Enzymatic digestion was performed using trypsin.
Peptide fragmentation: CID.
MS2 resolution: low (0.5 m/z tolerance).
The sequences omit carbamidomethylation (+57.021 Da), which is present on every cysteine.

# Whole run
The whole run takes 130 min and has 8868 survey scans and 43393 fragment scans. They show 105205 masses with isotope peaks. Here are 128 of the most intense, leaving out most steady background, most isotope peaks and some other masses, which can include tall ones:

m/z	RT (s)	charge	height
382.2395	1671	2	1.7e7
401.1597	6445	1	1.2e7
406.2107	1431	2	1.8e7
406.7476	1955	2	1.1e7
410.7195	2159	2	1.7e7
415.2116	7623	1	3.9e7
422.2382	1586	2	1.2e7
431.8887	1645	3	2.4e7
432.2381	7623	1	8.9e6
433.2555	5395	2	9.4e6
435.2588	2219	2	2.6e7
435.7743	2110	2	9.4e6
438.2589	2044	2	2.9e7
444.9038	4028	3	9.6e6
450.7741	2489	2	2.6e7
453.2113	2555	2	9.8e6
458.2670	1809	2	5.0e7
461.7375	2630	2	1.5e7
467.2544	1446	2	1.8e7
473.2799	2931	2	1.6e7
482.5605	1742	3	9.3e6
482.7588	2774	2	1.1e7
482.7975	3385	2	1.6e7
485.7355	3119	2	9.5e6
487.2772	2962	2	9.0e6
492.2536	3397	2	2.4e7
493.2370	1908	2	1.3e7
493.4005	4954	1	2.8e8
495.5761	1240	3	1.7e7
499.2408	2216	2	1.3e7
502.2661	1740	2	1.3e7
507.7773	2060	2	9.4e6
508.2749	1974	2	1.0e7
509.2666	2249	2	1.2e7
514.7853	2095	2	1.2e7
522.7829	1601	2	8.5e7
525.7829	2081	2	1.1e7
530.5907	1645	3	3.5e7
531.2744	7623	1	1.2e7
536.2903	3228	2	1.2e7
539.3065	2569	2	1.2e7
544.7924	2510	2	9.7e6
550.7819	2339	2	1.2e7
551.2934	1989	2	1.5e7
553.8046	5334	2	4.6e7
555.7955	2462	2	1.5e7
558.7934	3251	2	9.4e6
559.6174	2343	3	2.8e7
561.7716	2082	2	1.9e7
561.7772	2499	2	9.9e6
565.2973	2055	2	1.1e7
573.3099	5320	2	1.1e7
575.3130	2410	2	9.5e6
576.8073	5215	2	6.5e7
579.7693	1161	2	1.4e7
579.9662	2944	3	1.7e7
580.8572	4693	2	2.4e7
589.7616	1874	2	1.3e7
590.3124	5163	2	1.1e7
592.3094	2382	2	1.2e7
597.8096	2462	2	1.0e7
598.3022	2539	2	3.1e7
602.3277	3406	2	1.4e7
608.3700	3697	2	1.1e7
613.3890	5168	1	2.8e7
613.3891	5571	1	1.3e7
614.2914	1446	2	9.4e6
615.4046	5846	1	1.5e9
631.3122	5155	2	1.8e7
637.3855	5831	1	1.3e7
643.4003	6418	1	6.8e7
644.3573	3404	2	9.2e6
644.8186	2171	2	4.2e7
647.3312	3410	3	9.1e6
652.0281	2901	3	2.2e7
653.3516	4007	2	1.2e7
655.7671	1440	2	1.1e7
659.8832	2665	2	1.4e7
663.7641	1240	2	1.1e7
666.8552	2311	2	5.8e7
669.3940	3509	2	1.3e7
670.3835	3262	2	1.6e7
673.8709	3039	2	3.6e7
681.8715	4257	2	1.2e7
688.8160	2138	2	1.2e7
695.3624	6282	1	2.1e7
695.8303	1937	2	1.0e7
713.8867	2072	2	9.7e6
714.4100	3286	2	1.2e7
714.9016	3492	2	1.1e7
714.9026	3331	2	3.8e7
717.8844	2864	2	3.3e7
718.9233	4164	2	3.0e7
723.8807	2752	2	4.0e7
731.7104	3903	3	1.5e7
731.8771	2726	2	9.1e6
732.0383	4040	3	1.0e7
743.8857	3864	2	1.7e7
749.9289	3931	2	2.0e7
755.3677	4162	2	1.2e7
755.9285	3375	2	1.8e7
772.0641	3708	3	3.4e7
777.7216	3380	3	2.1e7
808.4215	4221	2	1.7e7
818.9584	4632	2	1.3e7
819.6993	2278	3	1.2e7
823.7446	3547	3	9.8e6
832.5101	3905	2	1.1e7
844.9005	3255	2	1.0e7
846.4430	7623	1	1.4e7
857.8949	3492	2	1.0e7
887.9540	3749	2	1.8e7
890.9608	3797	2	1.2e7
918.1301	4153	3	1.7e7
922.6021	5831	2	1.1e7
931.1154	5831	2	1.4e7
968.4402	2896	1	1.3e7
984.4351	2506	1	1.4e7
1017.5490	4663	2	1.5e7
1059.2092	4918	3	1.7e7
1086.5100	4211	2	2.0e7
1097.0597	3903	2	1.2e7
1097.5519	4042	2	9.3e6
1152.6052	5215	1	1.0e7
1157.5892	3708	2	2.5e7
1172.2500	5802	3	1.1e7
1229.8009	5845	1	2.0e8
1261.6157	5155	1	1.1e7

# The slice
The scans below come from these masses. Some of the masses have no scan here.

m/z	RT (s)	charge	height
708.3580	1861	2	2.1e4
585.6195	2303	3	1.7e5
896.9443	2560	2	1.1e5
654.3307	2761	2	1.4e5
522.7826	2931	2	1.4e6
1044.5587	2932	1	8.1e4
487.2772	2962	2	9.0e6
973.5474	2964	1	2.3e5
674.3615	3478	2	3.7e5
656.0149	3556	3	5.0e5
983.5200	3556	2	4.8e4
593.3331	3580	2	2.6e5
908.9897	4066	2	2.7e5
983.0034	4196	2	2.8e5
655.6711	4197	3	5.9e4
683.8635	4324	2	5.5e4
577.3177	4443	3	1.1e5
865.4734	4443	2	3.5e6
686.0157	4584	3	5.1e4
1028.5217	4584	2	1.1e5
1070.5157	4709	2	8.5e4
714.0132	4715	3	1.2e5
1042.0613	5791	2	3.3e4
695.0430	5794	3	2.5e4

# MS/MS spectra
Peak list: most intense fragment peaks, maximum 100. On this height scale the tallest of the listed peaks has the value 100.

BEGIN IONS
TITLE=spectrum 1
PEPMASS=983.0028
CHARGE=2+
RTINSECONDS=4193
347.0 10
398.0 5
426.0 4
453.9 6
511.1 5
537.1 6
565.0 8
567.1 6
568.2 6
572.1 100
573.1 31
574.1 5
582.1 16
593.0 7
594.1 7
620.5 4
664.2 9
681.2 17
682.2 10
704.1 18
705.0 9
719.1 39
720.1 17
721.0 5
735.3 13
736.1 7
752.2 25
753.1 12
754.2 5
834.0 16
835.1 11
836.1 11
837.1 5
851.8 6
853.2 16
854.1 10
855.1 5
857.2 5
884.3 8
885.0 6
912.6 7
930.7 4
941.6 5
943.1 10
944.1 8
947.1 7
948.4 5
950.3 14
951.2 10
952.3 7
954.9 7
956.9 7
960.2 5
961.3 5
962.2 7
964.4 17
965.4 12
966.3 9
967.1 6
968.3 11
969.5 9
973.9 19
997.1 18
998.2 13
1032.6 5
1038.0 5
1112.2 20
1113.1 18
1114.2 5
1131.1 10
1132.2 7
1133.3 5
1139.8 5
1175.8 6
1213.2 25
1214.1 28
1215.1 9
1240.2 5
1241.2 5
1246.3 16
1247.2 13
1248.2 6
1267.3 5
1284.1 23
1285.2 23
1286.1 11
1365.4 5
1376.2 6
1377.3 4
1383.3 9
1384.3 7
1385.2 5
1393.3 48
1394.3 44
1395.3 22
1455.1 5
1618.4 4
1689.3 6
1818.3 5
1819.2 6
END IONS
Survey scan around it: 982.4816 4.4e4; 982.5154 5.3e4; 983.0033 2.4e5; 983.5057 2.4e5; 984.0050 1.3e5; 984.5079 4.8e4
Matched peaks: y3 +AEK at 347.0, y5 +PQ at 572.1, y6 +F at 719.1, y7 +D at 834.0, y8 +Y at 997.1, y9 +D at 1112.2, y10 +T at 1213.2, y11 +A at 1284.1, y12 +V at 1383.3, b4 at 398.0, b5 +I at 511.1, b6 +A at 582.1, b7 +V at 681.2, b8 +A at 752.2, b9 +T at 853.2, b10 +D at 968.3, b11 +Y at 1131.1, b12 +D at 1246.3, b13 +F at 1393.3, b15 +PQ at 1618.4, y11-NH3 at 1267.3, b6-NH3 at 565.0, b7-NH3 at 664.2, b8-NH3 at 735.3, b10-H2O at 950.3, prec-H2O 2+ at 973.9, y5 13C at 573.1, y6 13C at 720.1, b8-NH3 13C at 736.1, b8 13C at 753.1, b9 13C at 854.1, y8 13C at 998.2, b11 13C at 1132.2, b12 13C at 1247.2, y11 13C at 1285.2, y12 13C at 1384.3, b13 13C at 1394.3
Match: NVLAIAVATDYDFPQAEK
Match confidence: high, 99%
Also possible: none in contention

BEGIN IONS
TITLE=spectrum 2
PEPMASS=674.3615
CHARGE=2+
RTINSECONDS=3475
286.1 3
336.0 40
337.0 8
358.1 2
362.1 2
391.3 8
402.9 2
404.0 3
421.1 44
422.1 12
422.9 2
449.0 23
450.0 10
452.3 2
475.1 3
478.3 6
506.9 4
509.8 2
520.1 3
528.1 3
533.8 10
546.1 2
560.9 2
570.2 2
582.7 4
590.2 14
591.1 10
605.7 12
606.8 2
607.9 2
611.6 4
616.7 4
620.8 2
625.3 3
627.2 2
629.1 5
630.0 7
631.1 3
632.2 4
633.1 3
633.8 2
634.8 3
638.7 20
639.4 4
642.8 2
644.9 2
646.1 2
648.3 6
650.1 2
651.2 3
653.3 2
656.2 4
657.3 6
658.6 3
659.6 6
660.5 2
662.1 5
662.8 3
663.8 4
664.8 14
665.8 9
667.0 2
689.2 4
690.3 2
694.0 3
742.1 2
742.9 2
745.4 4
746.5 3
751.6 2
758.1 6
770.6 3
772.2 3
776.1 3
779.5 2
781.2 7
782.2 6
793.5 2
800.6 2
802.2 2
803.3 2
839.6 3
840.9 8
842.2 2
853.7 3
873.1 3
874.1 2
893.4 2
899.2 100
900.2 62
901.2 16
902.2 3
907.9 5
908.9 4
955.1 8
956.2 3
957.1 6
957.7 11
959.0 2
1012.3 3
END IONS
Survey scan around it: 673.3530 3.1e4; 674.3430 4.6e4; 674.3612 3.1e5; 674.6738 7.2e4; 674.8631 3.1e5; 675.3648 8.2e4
Matched peaks: y3 +QSK at 362.1, y4 +L at 475.1, y5 +D at 590.2, y6 +V at 689.2, y7 +L at 802.2, y8 +P at 899.2, b3 +YGD at 336.0, b4 +I at 449.0, b5 +P at 546.1, b5-H2O at 528.1, a4 at 421.1, y8 13C at 900.2
Match: YGDIPLVDLQSK
Match confidence: high, 98%
Also possible: none in contention

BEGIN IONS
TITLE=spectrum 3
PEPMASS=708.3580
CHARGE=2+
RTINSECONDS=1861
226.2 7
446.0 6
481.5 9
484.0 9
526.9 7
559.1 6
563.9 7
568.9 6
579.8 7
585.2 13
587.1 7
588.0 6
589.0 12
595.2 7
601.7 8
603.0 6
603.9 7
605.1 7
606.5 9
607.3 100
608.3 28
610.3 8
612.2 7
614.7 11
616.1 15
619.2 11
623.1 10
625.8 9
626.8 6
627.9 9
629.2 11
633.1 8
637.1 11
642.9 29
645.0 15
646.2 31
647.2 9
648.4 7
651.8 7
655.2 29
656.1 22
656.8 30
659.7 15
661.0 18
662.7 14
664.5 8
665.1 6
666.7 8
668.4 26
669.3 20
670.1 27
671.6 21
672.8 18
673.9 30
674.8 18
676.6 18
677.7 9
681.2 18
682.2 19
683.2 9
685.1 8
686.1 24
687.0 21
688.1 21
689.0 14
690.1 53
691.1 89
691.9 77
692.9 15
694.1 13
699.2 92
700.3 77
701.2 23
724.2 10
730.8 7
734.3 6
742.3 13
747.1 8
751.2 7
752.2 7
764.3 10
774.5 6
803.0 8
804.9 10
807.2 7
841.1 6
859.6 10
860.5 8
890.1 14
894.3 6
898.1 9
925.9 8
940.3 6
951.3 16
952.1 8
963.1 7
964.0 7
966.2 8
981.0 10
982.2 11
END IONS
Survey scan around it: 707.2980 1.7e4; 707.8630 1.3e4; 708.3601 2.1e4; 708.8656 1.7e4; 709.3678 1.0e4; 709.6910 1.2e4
Matched peaks: no assignments
Match: unidentified

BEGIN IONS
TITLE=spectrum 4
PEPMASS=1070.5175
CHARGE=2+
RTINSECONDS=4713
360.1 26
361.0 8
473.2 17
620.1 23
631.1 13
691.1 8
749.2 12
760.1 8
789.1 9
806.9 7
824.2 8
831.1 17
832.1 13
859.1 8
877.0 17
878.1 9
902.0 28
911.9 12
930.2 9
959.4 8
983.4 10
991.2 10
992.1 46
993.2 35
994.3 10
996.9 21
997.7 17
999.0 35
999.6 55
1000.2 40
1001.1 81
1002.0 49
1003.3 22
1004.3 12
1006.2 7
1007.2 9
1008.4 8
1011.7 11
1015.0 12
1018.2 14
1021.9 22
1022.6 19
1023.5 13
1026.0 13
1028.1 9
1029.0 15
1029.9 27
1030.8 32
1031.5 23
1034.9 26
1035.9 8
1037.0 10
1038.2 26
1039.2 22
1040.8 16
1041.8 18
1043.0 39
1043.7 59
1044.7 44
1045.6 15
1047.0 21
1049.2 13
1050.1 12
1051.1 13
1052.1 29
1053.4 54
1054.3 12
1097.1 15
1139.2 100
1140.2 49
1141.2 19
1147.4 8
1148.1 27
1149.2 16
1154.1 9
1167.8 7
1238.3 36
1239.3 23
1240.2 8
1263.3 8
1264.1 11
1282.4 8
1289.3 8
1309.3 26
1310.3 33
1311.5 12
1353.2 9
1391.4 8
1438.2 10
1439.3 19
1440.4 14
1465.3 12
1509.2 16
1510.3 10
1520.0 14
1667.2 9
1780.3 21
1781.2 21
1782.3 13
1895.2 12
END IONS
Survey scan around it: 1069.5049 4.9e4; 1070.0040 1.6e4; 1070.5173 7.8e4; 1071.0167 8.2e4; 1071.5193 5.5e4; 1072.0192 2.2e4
Matched peaks: y3 +NVK at 360.1, y4 +I at 473.2, y5 +F at 620.1, y6 +E at 749.2, y7 +Q at 877.0, y8 +D at 992.1, y9 +F at 1139.2, y10 +V at 1238.3, y11 +A at 1309.3, y17 2+ at 999.6, y18 2+ +A at 1034.9, b6 at 631.1, b8 +AE at 831.1, b9 +A at 902.0, b10 +V at 1001.1, b11 +F at 1148.1, b12 +D at 1263.3, b13 +Q at 1391.4, b16 +EFI at 1780.3, y7-H2O at 859.1, y3 13C at 361.0, y7 13C at 878.1, y8 13C at 993.2, b10 13C at 1002.0, y9 13C at 1140.2, b11 13C at 1149.2, y10 13C at 1239.3, b16 13C at 1781.2
Match: AAPDFEAEAVFDQEFINVK
Match confidence: high, 99%
Also possible: none in contention

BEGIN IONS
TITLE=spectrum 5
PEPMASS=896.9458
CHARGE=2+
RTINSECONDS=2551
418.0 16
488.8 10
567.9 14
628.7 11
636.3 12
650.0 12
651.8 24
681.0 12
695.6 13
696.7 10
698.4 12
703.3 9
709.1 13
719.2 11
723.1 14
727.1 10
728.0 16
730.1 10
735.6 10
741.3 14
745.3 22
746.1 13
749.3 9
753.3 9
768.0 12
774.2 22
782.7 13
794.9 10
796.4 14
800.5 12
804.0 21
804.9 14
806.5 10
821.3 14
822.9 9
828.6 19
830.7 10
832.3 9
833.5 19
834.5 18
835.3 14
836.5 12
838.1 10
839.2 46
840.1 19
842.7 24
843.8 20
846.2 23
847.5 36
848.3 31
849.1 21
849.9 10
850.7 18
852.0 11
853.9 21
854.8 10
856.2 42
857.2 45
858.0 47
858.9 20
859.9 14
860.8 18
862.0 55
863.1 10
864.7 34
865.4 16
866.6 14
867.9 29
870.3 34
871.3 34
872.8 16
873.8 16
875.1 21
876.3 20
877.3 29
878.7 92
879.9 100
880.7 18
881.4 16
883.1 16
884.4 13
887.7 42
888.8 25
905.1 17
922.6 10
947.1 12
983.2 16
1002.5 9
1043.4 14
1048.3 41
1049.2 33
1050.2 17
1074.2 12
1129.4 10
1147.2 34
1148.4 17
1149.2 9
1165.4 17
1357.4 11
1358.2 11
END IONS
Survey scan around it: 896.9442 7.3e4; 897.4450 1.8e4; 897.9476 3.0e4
Matched peaks: y7 at 719.2, y10 +TVE at 1048.3, y11 +V at 1147.2, y15 2+ at 804.0, y16 2+ +A at 839.2, b7 at 745.3, b8 +T at 846.2, b10 +VE at 1074.2, b7-H2O at 727.1, b7-NH3 at 728.0, prec-H2O 2+ at 887.7, y10 13C at 1049.2, y11 13C at 1148.4
Match: DATDDKVTVESAEATLK
Match confidence: high, 99%
Also possible: none in contention

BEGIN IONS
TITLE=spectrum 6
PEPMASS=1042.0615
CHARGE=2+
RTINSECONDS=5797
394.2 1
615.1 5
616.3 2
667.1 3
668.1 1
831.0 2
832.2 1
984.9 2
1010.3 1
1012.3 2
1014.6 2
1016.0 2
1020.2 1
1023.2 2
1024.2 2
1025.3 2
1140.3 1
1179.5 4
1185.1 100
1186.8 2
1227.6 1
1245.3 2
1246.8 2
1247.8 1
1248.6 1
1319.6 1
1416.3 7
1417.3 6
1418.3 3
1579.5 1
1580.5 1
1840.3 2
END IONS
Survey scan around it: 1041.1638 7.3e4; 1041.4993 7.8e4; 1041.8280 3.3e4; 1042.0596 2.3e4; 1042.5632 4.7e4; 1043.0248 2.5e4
Matched peaks: y13 at 1416.3, b6 at 667.1, y13 13C at 1417.3
Match: VGYIAYPSEVDGFLAQLLK
Match confidence: low, 60%
Also possible: none in contention

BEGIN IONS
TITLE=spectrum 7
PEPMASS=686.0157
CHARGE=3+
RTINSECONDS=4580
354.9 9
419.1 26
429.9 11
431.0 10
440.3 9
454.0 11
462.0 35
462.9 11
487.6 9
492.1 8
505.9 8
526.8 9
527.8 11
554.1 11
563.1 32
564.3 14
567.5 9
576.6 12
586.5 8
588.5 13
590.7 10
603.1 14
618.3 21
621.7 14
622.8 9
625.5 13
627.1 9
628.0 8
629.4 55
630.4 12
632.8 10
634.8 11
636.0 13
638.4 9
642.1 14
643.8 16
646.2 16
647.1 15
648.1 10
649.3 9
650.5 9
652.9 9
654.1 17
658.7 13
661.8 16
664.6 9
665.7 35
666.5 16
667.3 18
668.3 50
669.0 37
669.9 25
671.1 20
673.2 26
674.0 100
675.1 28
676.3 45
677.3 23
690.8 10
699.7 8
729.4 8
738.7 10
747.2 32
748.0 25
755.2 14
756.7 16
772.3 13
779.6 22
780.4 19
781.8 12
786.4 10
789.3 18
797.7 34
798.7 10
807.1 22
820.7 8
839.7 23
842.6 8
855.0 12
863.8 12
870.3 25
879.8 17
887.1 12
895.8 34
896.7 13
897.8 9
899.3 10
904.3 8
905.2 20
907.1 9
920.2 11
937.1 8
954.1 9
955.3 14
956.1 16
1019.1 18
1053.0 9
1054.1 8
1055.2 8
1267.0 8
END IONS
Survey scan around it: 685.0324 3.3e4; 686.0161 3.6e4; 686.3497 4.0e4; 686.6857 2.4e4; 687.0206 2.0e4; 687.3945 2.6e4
Matched peaks: y4 at 462.0, y5 +T at 563.1, y6 +I at 676.3, y7 +L at 789.3, y8 +D at 904.3, y15 2+ at 863.8, b6 at 646.2, b10 2+ at 576.6, b12 2+ +DL at 690.8, b13 2+ +I at 747.2, b14 2+ +T at 797.7, b16-H2O 2+ at 895.8, y4 13C at 462.9, y6 13C at 677.3
Match: ETVSQTDYEVDLITTLTK
Match confidence: high, 99%
Also possible: none in contention

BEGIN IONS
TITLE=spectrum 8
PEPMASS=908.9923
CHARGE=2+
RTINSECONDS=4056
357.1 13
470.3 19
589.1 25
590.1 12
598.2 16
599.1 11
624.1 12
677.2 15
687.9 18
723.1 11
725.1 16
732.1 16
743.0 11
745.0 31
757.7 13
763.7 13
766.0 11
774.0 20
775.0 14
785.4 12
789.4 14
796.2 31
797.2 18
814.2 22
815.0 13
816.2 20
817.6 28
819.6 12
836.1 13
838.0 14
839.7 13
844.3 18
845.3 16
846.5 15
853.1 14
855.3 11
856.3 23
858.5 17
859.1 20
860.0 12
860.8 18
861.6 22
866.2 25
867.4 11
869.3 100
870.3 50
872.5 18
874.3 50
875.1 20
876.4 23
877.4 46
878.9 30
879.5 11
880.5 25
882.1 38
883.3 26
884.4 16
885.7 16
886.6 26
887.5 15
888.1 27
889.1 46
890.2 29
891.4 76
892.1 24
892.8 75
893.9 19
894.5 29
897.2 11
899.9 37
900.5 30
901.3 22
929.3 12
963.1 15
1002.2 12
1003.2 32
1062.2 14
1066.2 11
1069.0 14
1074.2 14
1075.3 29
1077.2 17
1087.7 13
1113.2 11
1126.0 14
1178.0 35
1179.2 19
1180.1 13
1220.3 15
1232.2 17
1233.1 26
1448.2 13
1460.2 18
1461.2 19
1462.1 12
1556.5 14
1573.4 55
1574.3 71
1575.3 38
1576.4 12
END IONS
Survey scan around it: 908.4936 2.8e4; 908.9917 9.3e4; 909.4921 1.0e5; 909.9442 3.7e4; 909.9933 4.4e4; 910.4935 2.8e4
Matched peaks: y3 +LPK at 357.1, y4 +L at 470.3, y5 +Q at 598.2, y6 +F at 745.0, y7 +E at 874.3, y8 +E at 1003.2, y9 +A at 1074.2, y16 2+ at 880.5, b9 at 814.2, b15 at 1573.4, y7-H2O at 856.3, b7-H2O at 624.1, b9-H2O at 796.2, b15-NH3 at 1556.5, b8-H2O or y13 2+ at 725.1, prec-H2O 2+ at 899.9, b9-H2O 13C at 797.2, b9 13C at 815.0, y7 13C at 875.1
Match: GVLVESGTAEEFQLLPK
Match confidence: high, 99%
Also possible: none in contention

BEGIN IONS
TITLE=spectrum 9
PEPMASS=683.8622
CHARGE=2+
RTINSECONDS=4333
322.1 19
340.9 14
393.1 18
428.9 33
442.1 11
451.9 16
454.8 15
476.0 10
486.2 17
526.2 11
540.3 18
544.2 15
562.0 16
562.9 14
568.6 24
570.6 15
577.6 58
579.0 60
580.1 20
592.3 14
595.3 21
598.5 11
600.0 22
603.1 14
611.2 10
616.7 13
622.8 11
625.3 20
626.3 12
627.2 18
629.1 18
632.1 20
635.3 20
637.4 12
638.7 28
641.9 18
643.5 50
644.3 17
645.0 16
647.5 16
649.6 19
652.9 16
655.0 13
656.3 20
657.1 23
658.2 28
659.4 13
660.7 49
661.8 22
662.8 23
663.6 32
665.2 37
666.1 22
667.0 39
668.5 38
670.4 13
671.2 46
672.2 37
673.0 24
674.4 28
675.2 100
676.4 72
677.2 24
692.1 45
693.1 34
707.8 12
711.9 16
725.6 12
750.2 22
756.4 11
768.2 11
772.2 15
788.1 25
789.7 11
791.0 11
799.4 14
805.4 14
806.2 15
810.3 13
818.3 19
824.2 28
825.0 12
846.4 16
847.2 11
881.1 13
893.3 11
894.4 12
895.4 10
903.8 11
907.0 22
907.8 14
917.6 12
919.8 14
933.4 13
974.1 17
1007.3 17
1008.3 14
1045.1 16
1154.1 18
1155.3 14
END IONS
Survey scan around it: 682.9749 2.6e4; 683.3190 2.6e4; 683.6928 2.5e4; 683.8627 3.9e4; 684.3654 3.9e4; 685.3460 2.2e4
Matched peaks: y2 +FR at 322.1, y3 +A at 393.1, y4 +W at 579.0, y5 +I at 692.1, y6 +I at 805.4, y8 +DS at 1007.3, y9 2+ +M[+15.9949] at 577.6, b5 at 562.0, b6-H2O at 657.1, y4 13C at 580.1, y8 13C at 1008.3
Match: LVM[+15.9949]DSIIWAFR
Match confidence: high, 99%
Also possible: none in contention

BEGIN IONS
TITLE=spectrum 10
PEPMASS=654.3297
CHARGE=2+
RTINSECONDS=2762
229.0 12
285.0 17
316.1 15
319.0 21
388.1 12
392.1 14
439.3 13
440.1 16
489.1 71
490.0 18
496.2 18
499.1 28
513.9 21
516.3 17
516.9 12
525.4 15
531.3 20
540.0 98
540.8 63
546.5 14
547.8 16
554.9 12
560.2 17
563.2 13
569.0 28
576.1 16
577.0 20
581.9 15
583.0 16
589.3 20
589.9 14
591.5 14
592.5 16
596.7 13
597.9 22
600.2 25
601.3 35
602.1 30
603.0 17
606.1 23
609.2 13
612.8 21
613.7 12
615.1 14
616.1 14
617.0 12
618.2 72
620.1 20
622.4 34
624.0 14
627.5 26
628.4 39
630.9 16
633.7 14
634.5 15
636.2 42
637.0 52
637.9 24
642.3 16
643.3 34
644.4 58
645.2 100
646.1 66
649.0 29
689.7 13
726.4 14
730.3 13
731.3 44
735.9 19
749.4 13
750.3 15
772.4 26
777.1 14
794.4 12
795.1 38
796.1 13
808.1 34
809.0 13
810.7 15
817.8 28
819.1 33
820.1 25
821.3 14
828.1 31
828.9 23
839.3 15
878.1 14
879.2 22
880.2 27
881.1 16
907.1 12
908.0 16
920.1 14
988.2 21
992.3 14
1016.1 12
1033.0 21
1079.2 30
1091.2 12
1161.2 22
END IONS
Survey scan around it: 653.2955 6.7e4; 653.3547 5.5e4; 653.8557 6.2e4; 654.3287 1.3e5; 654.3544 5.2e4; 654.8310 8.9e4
Matched peaks: y3 +LQK at 388.1, y4 +T at 489.1, y5 +E at 618.2, y6 +I at 731.3, y8 +NM[+15.9949] at 992.3, y9 2+ +S at 540.0, b2 +DL at 229.0, b3 +S at 316.1, b5 +NM[+15.9949] at 577.0, b7 +IE at 819.1, y5-H2O at 600.2, prec-H2O 2+ at 645.2, y4 13C at 490.0
Match: DLSNM[+15.9949]IETLQK
Match confidence: high, 99%
Also possible: none in contention

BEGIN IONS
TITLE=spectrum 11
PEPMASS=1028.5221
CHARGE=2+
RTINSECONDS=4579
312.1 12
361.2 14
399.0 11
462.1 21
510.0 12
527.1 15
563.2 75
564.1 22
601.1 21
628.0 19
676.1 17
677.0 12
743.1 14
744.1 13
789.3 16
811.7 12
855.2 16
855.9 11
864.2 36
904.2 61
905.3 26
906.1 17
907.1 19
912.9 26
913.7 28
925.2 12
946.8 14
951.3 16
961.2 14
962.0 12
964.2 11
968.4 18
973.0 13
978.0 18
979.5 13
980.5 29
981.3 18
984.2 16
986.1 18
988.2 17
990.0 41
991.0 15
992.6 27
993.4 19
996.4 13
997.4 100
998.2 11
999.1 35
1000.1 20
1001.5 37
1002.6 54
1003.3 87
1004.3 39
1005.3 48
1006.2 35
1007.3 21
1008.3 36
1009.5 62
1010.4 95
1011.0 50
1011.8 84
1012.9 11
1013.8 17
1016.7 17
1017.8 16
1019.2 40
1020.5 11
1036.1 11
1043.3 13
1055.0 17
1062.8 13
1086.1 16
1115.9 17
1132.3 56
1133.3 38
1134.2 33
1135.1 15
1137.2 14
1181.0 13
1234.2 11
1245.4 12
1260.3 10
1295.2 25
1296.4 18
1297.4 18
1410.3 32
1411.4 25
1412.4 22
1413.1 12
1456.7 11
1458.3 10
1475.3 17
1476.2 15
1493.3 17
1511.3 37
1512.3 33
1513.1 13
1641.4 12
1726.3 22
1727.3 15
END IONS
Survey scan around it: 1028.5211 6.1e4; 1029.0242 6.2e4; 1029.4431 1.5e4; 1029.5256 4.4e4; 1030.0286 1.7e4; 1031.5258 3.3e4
The same neutral mass as scan 7, in a different charge state and at about the same time. Shared peaks include scan 7's y4, y5, y6, y7, y8 and y15 2+.
Matched peaks: y3 +LTK at 361.2, y4 +T at 462.1, y5 +T at 563.2, y6 +I at 676.1, y7 +L at 789.3, y8 +D at 904.2, y9 +V at 1003.3, y10 +E at 1132.3, y12 +DY at 1410.3, y13 +T at 1511.3, y15 2+ +SQ at 864.2, b13 at 1493.3, b4-H2O at 399.0, b5-H2O at 527.1, b6-H2O at 628.0, b7-H2O at 743.1, b8-NH3 at 907.1, b9-NH3 at 1036.1, b13-H2O at 1475.3, prec-H2O 2+ at 1019.2, y5 13C at 564.1, y8 13C at 905.3, y9 13C at 1004.3, y10 13C at 1133.3, y12 13C at 1411.4, b13-H2O 13C at 1476.2, y13 13C at 1512.3
Match: ETVSQTDYEVDLITTLTK
Match confidence: high, 99%
Also possible: none in contention

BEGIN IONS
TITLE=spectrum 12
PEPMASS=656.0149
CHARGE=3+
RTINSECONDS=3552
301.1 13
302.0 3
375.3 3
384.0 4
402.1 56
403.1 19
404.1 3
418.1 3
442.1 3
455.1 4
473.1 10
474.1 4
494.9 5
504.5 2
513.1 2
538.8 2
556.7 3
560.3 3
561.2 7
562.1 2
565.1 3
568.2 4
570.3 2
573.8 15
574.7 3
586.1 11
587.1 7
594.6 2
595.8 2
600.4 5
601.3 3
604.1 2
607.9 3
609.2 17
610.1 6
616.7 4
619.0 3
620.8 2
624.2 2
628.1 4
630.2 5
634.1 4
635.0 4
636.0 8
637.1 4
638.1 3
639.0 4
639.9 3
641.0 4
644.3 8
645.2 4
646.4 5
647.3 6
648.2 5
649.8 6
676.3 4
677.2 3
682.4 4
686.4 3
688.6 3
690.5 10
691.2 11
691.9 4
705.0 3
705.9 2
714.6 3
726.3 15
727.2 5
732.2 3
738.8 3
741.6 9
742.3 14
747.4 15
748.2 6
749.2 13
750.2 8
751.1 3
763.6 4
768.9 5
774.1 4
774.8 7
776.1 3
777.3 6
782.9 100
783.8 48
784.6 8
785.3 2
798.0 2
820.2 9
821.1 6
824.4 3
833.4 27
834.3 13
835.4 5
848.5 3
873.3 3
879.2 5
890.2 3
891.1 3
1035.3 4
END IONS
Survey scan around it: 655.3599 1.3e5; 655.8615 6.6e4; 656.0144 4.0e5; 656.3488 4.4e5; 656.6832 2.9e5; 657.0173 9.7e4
Matched peaks: y3 +PGK at 301.1, y4 +T at 402.1, y5 +A at 473.1, y6 +I at 586.1, y7 +Y at 749.2, y8 +A at 820.2, b7 at 777.3, b11 2+ at 573.8, b12 2+ +A at 609.2, b13 2+ +Y at 691.2, b14 2+ +I at 747.4, b15 2+ +A at 782.9, b16 2+ +T at 833.4, y6-H2O at 568.2, y4 13C at 403.1, y5 13C at 474.1, y7 13C at 750.2, y8 13C at 821.1
Match: GKYADELIANAAYIATPGK
Match confidence: high, 99%
Also possible: none in contention

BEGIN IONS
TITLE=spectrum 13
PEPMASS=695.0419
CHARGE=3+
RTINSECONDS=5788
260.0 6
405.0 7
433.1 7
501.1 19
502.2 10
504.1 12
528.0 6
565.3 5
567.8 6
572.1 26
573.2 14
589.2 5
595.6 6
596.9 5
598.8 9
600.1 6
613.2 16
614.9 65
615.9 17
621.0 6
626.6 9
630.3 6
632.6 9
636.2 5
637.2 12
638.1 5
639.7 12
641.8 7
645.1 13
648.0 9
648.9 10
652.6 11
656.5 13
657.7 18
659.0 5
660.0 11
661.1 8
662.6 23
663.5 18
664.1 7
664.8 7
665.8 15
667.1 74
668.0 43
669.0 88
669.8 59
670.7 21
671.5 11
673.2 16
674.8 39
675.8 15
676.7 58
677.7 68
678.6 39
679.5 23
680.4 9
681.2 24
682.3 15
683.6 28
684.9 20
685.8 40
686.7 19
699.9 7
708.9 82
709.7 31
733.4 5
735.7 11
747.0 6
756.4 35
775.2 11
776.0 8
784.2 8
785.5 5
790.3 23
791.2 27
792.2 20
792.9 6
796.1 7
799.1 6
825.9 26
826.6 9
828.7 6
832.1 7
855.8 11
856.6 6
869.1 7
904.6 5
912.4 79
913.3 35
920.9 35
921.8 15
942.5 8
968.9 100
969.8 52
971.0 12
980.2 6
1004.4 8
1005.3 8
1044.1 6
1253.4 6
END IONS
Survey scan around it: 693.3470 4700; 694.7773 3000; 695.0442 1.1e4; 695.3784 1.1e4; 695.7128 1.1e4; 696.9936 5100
Matched peaks: y2 +LK at 260.0, y4 +QL at 501.1, y5 +A at 572.1, y9 at 1004.4, y13 2+ at 708.9, y14 2+ +Y at 790.3, y15 2+ +A at 825.9, b4 at 433.1, b5 +A at 504.1, b6 +Y at 667.1, b9 +PSE at 980.2, b12 2+ +VDG at 626.6, b14 2+ +FL at 756.4, b16 2+ +AQ at 855.8, b17 2+ +L at 912.4, b18 2+ +L at 968.9
Match: VGYIAYPSEVDGFLAQLLK
Match confidence: high, 99%
Also possible: none in contention

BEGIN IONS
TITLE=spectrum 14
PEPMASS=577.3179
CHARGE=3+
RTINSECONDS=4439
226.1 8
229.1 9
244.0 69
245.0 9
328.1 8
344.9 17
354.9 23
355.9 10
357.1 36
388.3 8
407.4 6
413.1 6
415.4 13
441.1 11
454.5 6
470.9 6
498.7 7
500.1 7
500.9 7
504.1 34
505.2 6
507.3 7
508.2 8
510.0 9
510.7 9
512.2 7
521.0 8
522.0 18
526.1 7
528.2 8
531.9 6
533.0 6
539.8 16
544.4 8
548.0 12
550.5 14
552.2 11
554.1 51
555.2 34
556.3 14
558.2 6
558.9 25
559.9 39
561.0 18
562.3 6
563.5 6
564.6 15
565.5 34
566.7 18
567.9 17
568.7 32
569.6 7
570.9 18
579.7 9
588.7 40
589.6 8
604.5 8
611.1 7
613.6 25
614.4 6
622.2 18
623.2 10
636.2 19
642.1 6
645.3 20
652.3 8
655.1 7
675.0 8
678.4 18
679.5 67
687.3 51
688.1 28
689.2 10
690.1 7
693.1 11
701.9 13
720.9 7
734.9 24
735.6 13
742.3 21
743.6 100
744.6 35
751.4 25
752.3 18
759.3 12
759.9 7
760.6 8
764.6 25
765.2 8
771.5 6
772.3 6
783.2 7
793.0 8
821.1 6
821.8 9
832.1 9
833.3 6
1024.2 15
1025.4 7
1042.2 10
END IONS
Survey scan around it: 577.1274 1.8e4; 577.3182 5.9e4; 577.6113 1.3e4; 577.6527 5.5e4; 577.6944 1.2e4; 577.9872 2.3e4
Matched peaks: y2 +PK at 244.0, y3 +I at 357.1, y4 +F at 504.1, y10 2+ at 531.9, y11 2+ +G at 559.9, y12 2+ +G at 588.7, y13 2+ +L at 645.3, y14 2+ +L at 701.9, y15 2+ +V at 751.4, b2 +VE at 229.1, b3 +V at 328.1, b4 +L at 441.1, b5 +L at 554.1, b6 +G at 611.1, b13 2+ at 613.6, b14 2+ +F at 687.3, b15 2+ +I at 743.6, y5-NH3 at 558.2, b8-H2O at 765.2, b14-H2O 2+ at 678.4, b15-H2O 2+ at 734.9, y4 13C at 505.2
Match: VEVLLGGDDGSLAFIPK
Match confidence: high, 99%
Also possible: none in contention

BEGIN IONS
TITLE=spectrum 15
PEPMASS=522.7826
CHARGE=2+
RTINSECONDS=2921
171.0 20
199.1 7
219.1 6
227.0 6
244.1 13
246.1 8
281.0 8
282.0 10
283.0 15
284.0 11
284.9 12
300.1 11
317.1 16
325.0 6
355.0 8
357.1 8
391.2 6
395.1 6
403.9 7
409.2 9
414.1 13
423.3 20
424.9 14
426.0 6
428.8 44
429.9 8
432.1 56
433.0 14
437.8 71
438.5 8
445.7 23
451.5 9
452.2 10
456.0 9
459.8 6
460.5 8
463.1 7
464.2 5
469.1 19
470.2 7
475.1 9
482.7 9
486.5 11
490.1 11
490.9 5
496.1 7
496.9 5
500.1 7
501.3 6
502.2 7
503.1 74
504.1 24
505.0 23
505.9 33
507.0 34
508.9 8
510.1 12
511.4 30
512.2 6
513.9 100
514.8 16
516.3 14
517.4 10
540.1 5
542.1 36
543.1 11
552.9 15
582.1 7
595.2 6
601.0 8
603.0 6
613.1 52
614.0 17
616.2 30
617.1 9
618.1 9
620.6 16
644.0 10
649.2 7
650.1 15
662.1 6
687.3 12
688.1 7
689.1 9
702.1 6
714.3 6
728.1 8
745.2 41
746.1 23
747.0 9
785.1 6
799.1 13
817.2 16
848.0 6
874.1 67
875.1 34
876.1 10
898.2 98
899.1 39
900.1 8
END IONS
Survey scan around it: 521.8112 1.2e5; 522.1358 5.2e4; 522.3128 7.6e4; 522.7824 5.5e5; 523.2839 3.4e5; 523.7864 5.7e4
Matched peaks: y2 +VK at 246.1, y3 +A at 317.1, y4 +D at 432.1, y5 +A at 503.1, y6 +L at 616.2, y7 +E at 745.2, y8 +E at 874.1, y8 2+ at 437.8, b2 +GI at 171.0, b4 +EE at 428.8, b5 +L at 542.1, b6 +A at 613.1, b8 +DA at 799.1, b9 +V at 898.2, b3-H2O at 282.0, b6-H2O at 595.2, b3 or y3-NH3 at 300.1, prec-H2O 2+ at 513.9, b4 13C at 429.9, y4 13C at 433.0, y5 13C at 504.1, b5 13C at 543.1, b6 13C at 614.0, y6 13C at 617.1, y7 13C at 746.1, y8 13C at 875.1, b9 13C at 899.1
Match: GIEELADAVK
Match confidence: high, 99%
Also possible: none in contention

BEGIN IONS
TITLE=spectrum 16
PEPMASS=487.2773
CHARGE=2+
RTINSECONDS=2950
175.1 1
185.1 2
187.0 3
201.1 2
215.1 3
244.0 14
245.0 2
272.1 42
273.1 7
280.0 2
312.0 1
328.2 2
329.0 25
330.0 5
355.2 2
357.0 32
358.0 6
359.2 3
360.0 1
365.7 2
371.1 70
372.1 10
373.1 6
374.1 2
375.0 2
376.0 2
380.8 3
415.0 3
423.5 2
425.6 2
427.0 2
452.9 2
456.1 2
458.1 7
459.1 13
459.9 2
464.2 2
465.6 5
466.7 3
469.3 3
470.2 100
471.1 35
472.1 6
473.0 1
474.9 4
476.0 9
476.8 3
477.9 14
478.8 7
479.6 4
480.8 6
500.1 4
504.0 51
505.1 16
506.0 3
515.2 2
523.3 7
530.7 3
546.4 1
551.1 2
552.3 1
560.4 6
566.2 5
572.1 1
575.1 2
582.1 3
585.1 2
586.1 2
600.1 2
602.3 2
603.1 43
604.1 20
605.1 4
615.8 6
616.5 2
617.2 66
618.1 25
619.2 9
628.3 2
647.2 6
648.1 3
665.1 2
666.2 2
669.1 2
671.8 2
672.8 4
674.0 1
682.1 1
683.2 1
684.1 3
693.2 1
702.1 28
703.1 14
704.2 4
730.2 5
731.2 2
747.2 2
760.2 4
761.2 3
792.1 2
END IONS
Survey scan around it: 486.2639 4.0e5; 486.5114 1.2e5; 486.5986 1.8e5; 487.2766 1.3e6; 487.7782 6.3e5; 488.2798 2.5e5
Matched peaks: y2 +PR at 272.1, y3 +V at 371.1, y4 +V at 470.2, y5 +F at 617.2, y6 +L at 730.2, b3 +AGD at 244.0, b4 +L at 357.0, b5 +F at 504.0, b6 +V at 603.1, b7 +V at 702.1, b6-H2O at 585.1, a4 at 329.0, prec-H2O 2+ at 477.9, b4 13C at 358.0, y3 13C at 372.1, y4 13C at 471.1, b5 13C at 505.1, b6 13C at 604.1, y5 13C at 618.1, b7 13C at 703.1, y6 13C at 731.2
Match: AGDLFVVPR
Match confidence: high, 99%
Also possible: none in contention

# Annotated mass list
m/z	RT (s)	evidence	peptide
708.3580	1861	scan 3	unknown
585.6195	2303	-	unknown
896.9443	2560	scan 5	DATDDKVTVESAEATLK
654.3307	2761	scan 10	DLSNM[+15.9949]IETLQK
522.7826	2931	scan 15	GIEELADAVK
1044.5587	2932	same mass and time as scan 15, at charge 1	GIEELADAVK
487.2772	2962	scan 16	AGDLFVVPR
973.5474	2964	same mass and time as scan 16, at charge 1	AGDLFVVPR
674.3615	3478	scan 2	YGDIPLVDLQSK
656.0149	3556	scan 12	GKYADELIANAAYIATPGK
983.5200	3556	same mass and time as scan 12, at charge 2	GKYADELIANAAYIATPGK
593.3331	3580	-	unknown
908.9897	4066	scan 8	GVLVESGTAEEFQLLPK
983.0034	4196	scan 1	NVLAIAVATDYDFPQAEK
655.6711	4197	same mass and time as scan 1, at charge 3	NVLAIAVATDYDFPQAEK
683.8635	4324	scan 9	LVM[+15.9949]DSIIWAFR
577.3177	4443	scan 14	VEVLLGGDDGSLAFIPK
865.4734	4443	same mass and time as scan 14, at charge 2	VEVLLGGDDGSLAFIPK
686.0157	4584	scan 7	ETVSQTDYEVDLITTLTK
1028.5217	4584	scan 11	ETVSQTDYEVDLITTLTK
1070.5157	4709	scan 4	AAPDFEAEAVFDQEFINVK
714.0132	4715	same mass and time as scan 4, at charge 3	AAPDFEAEAVFDQEFINVK
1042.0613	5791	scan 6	VGYIAYPSEVDGFLAQLLK (uncertain)
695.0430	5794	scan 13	VGYIAYPSEVDGFLAQLLK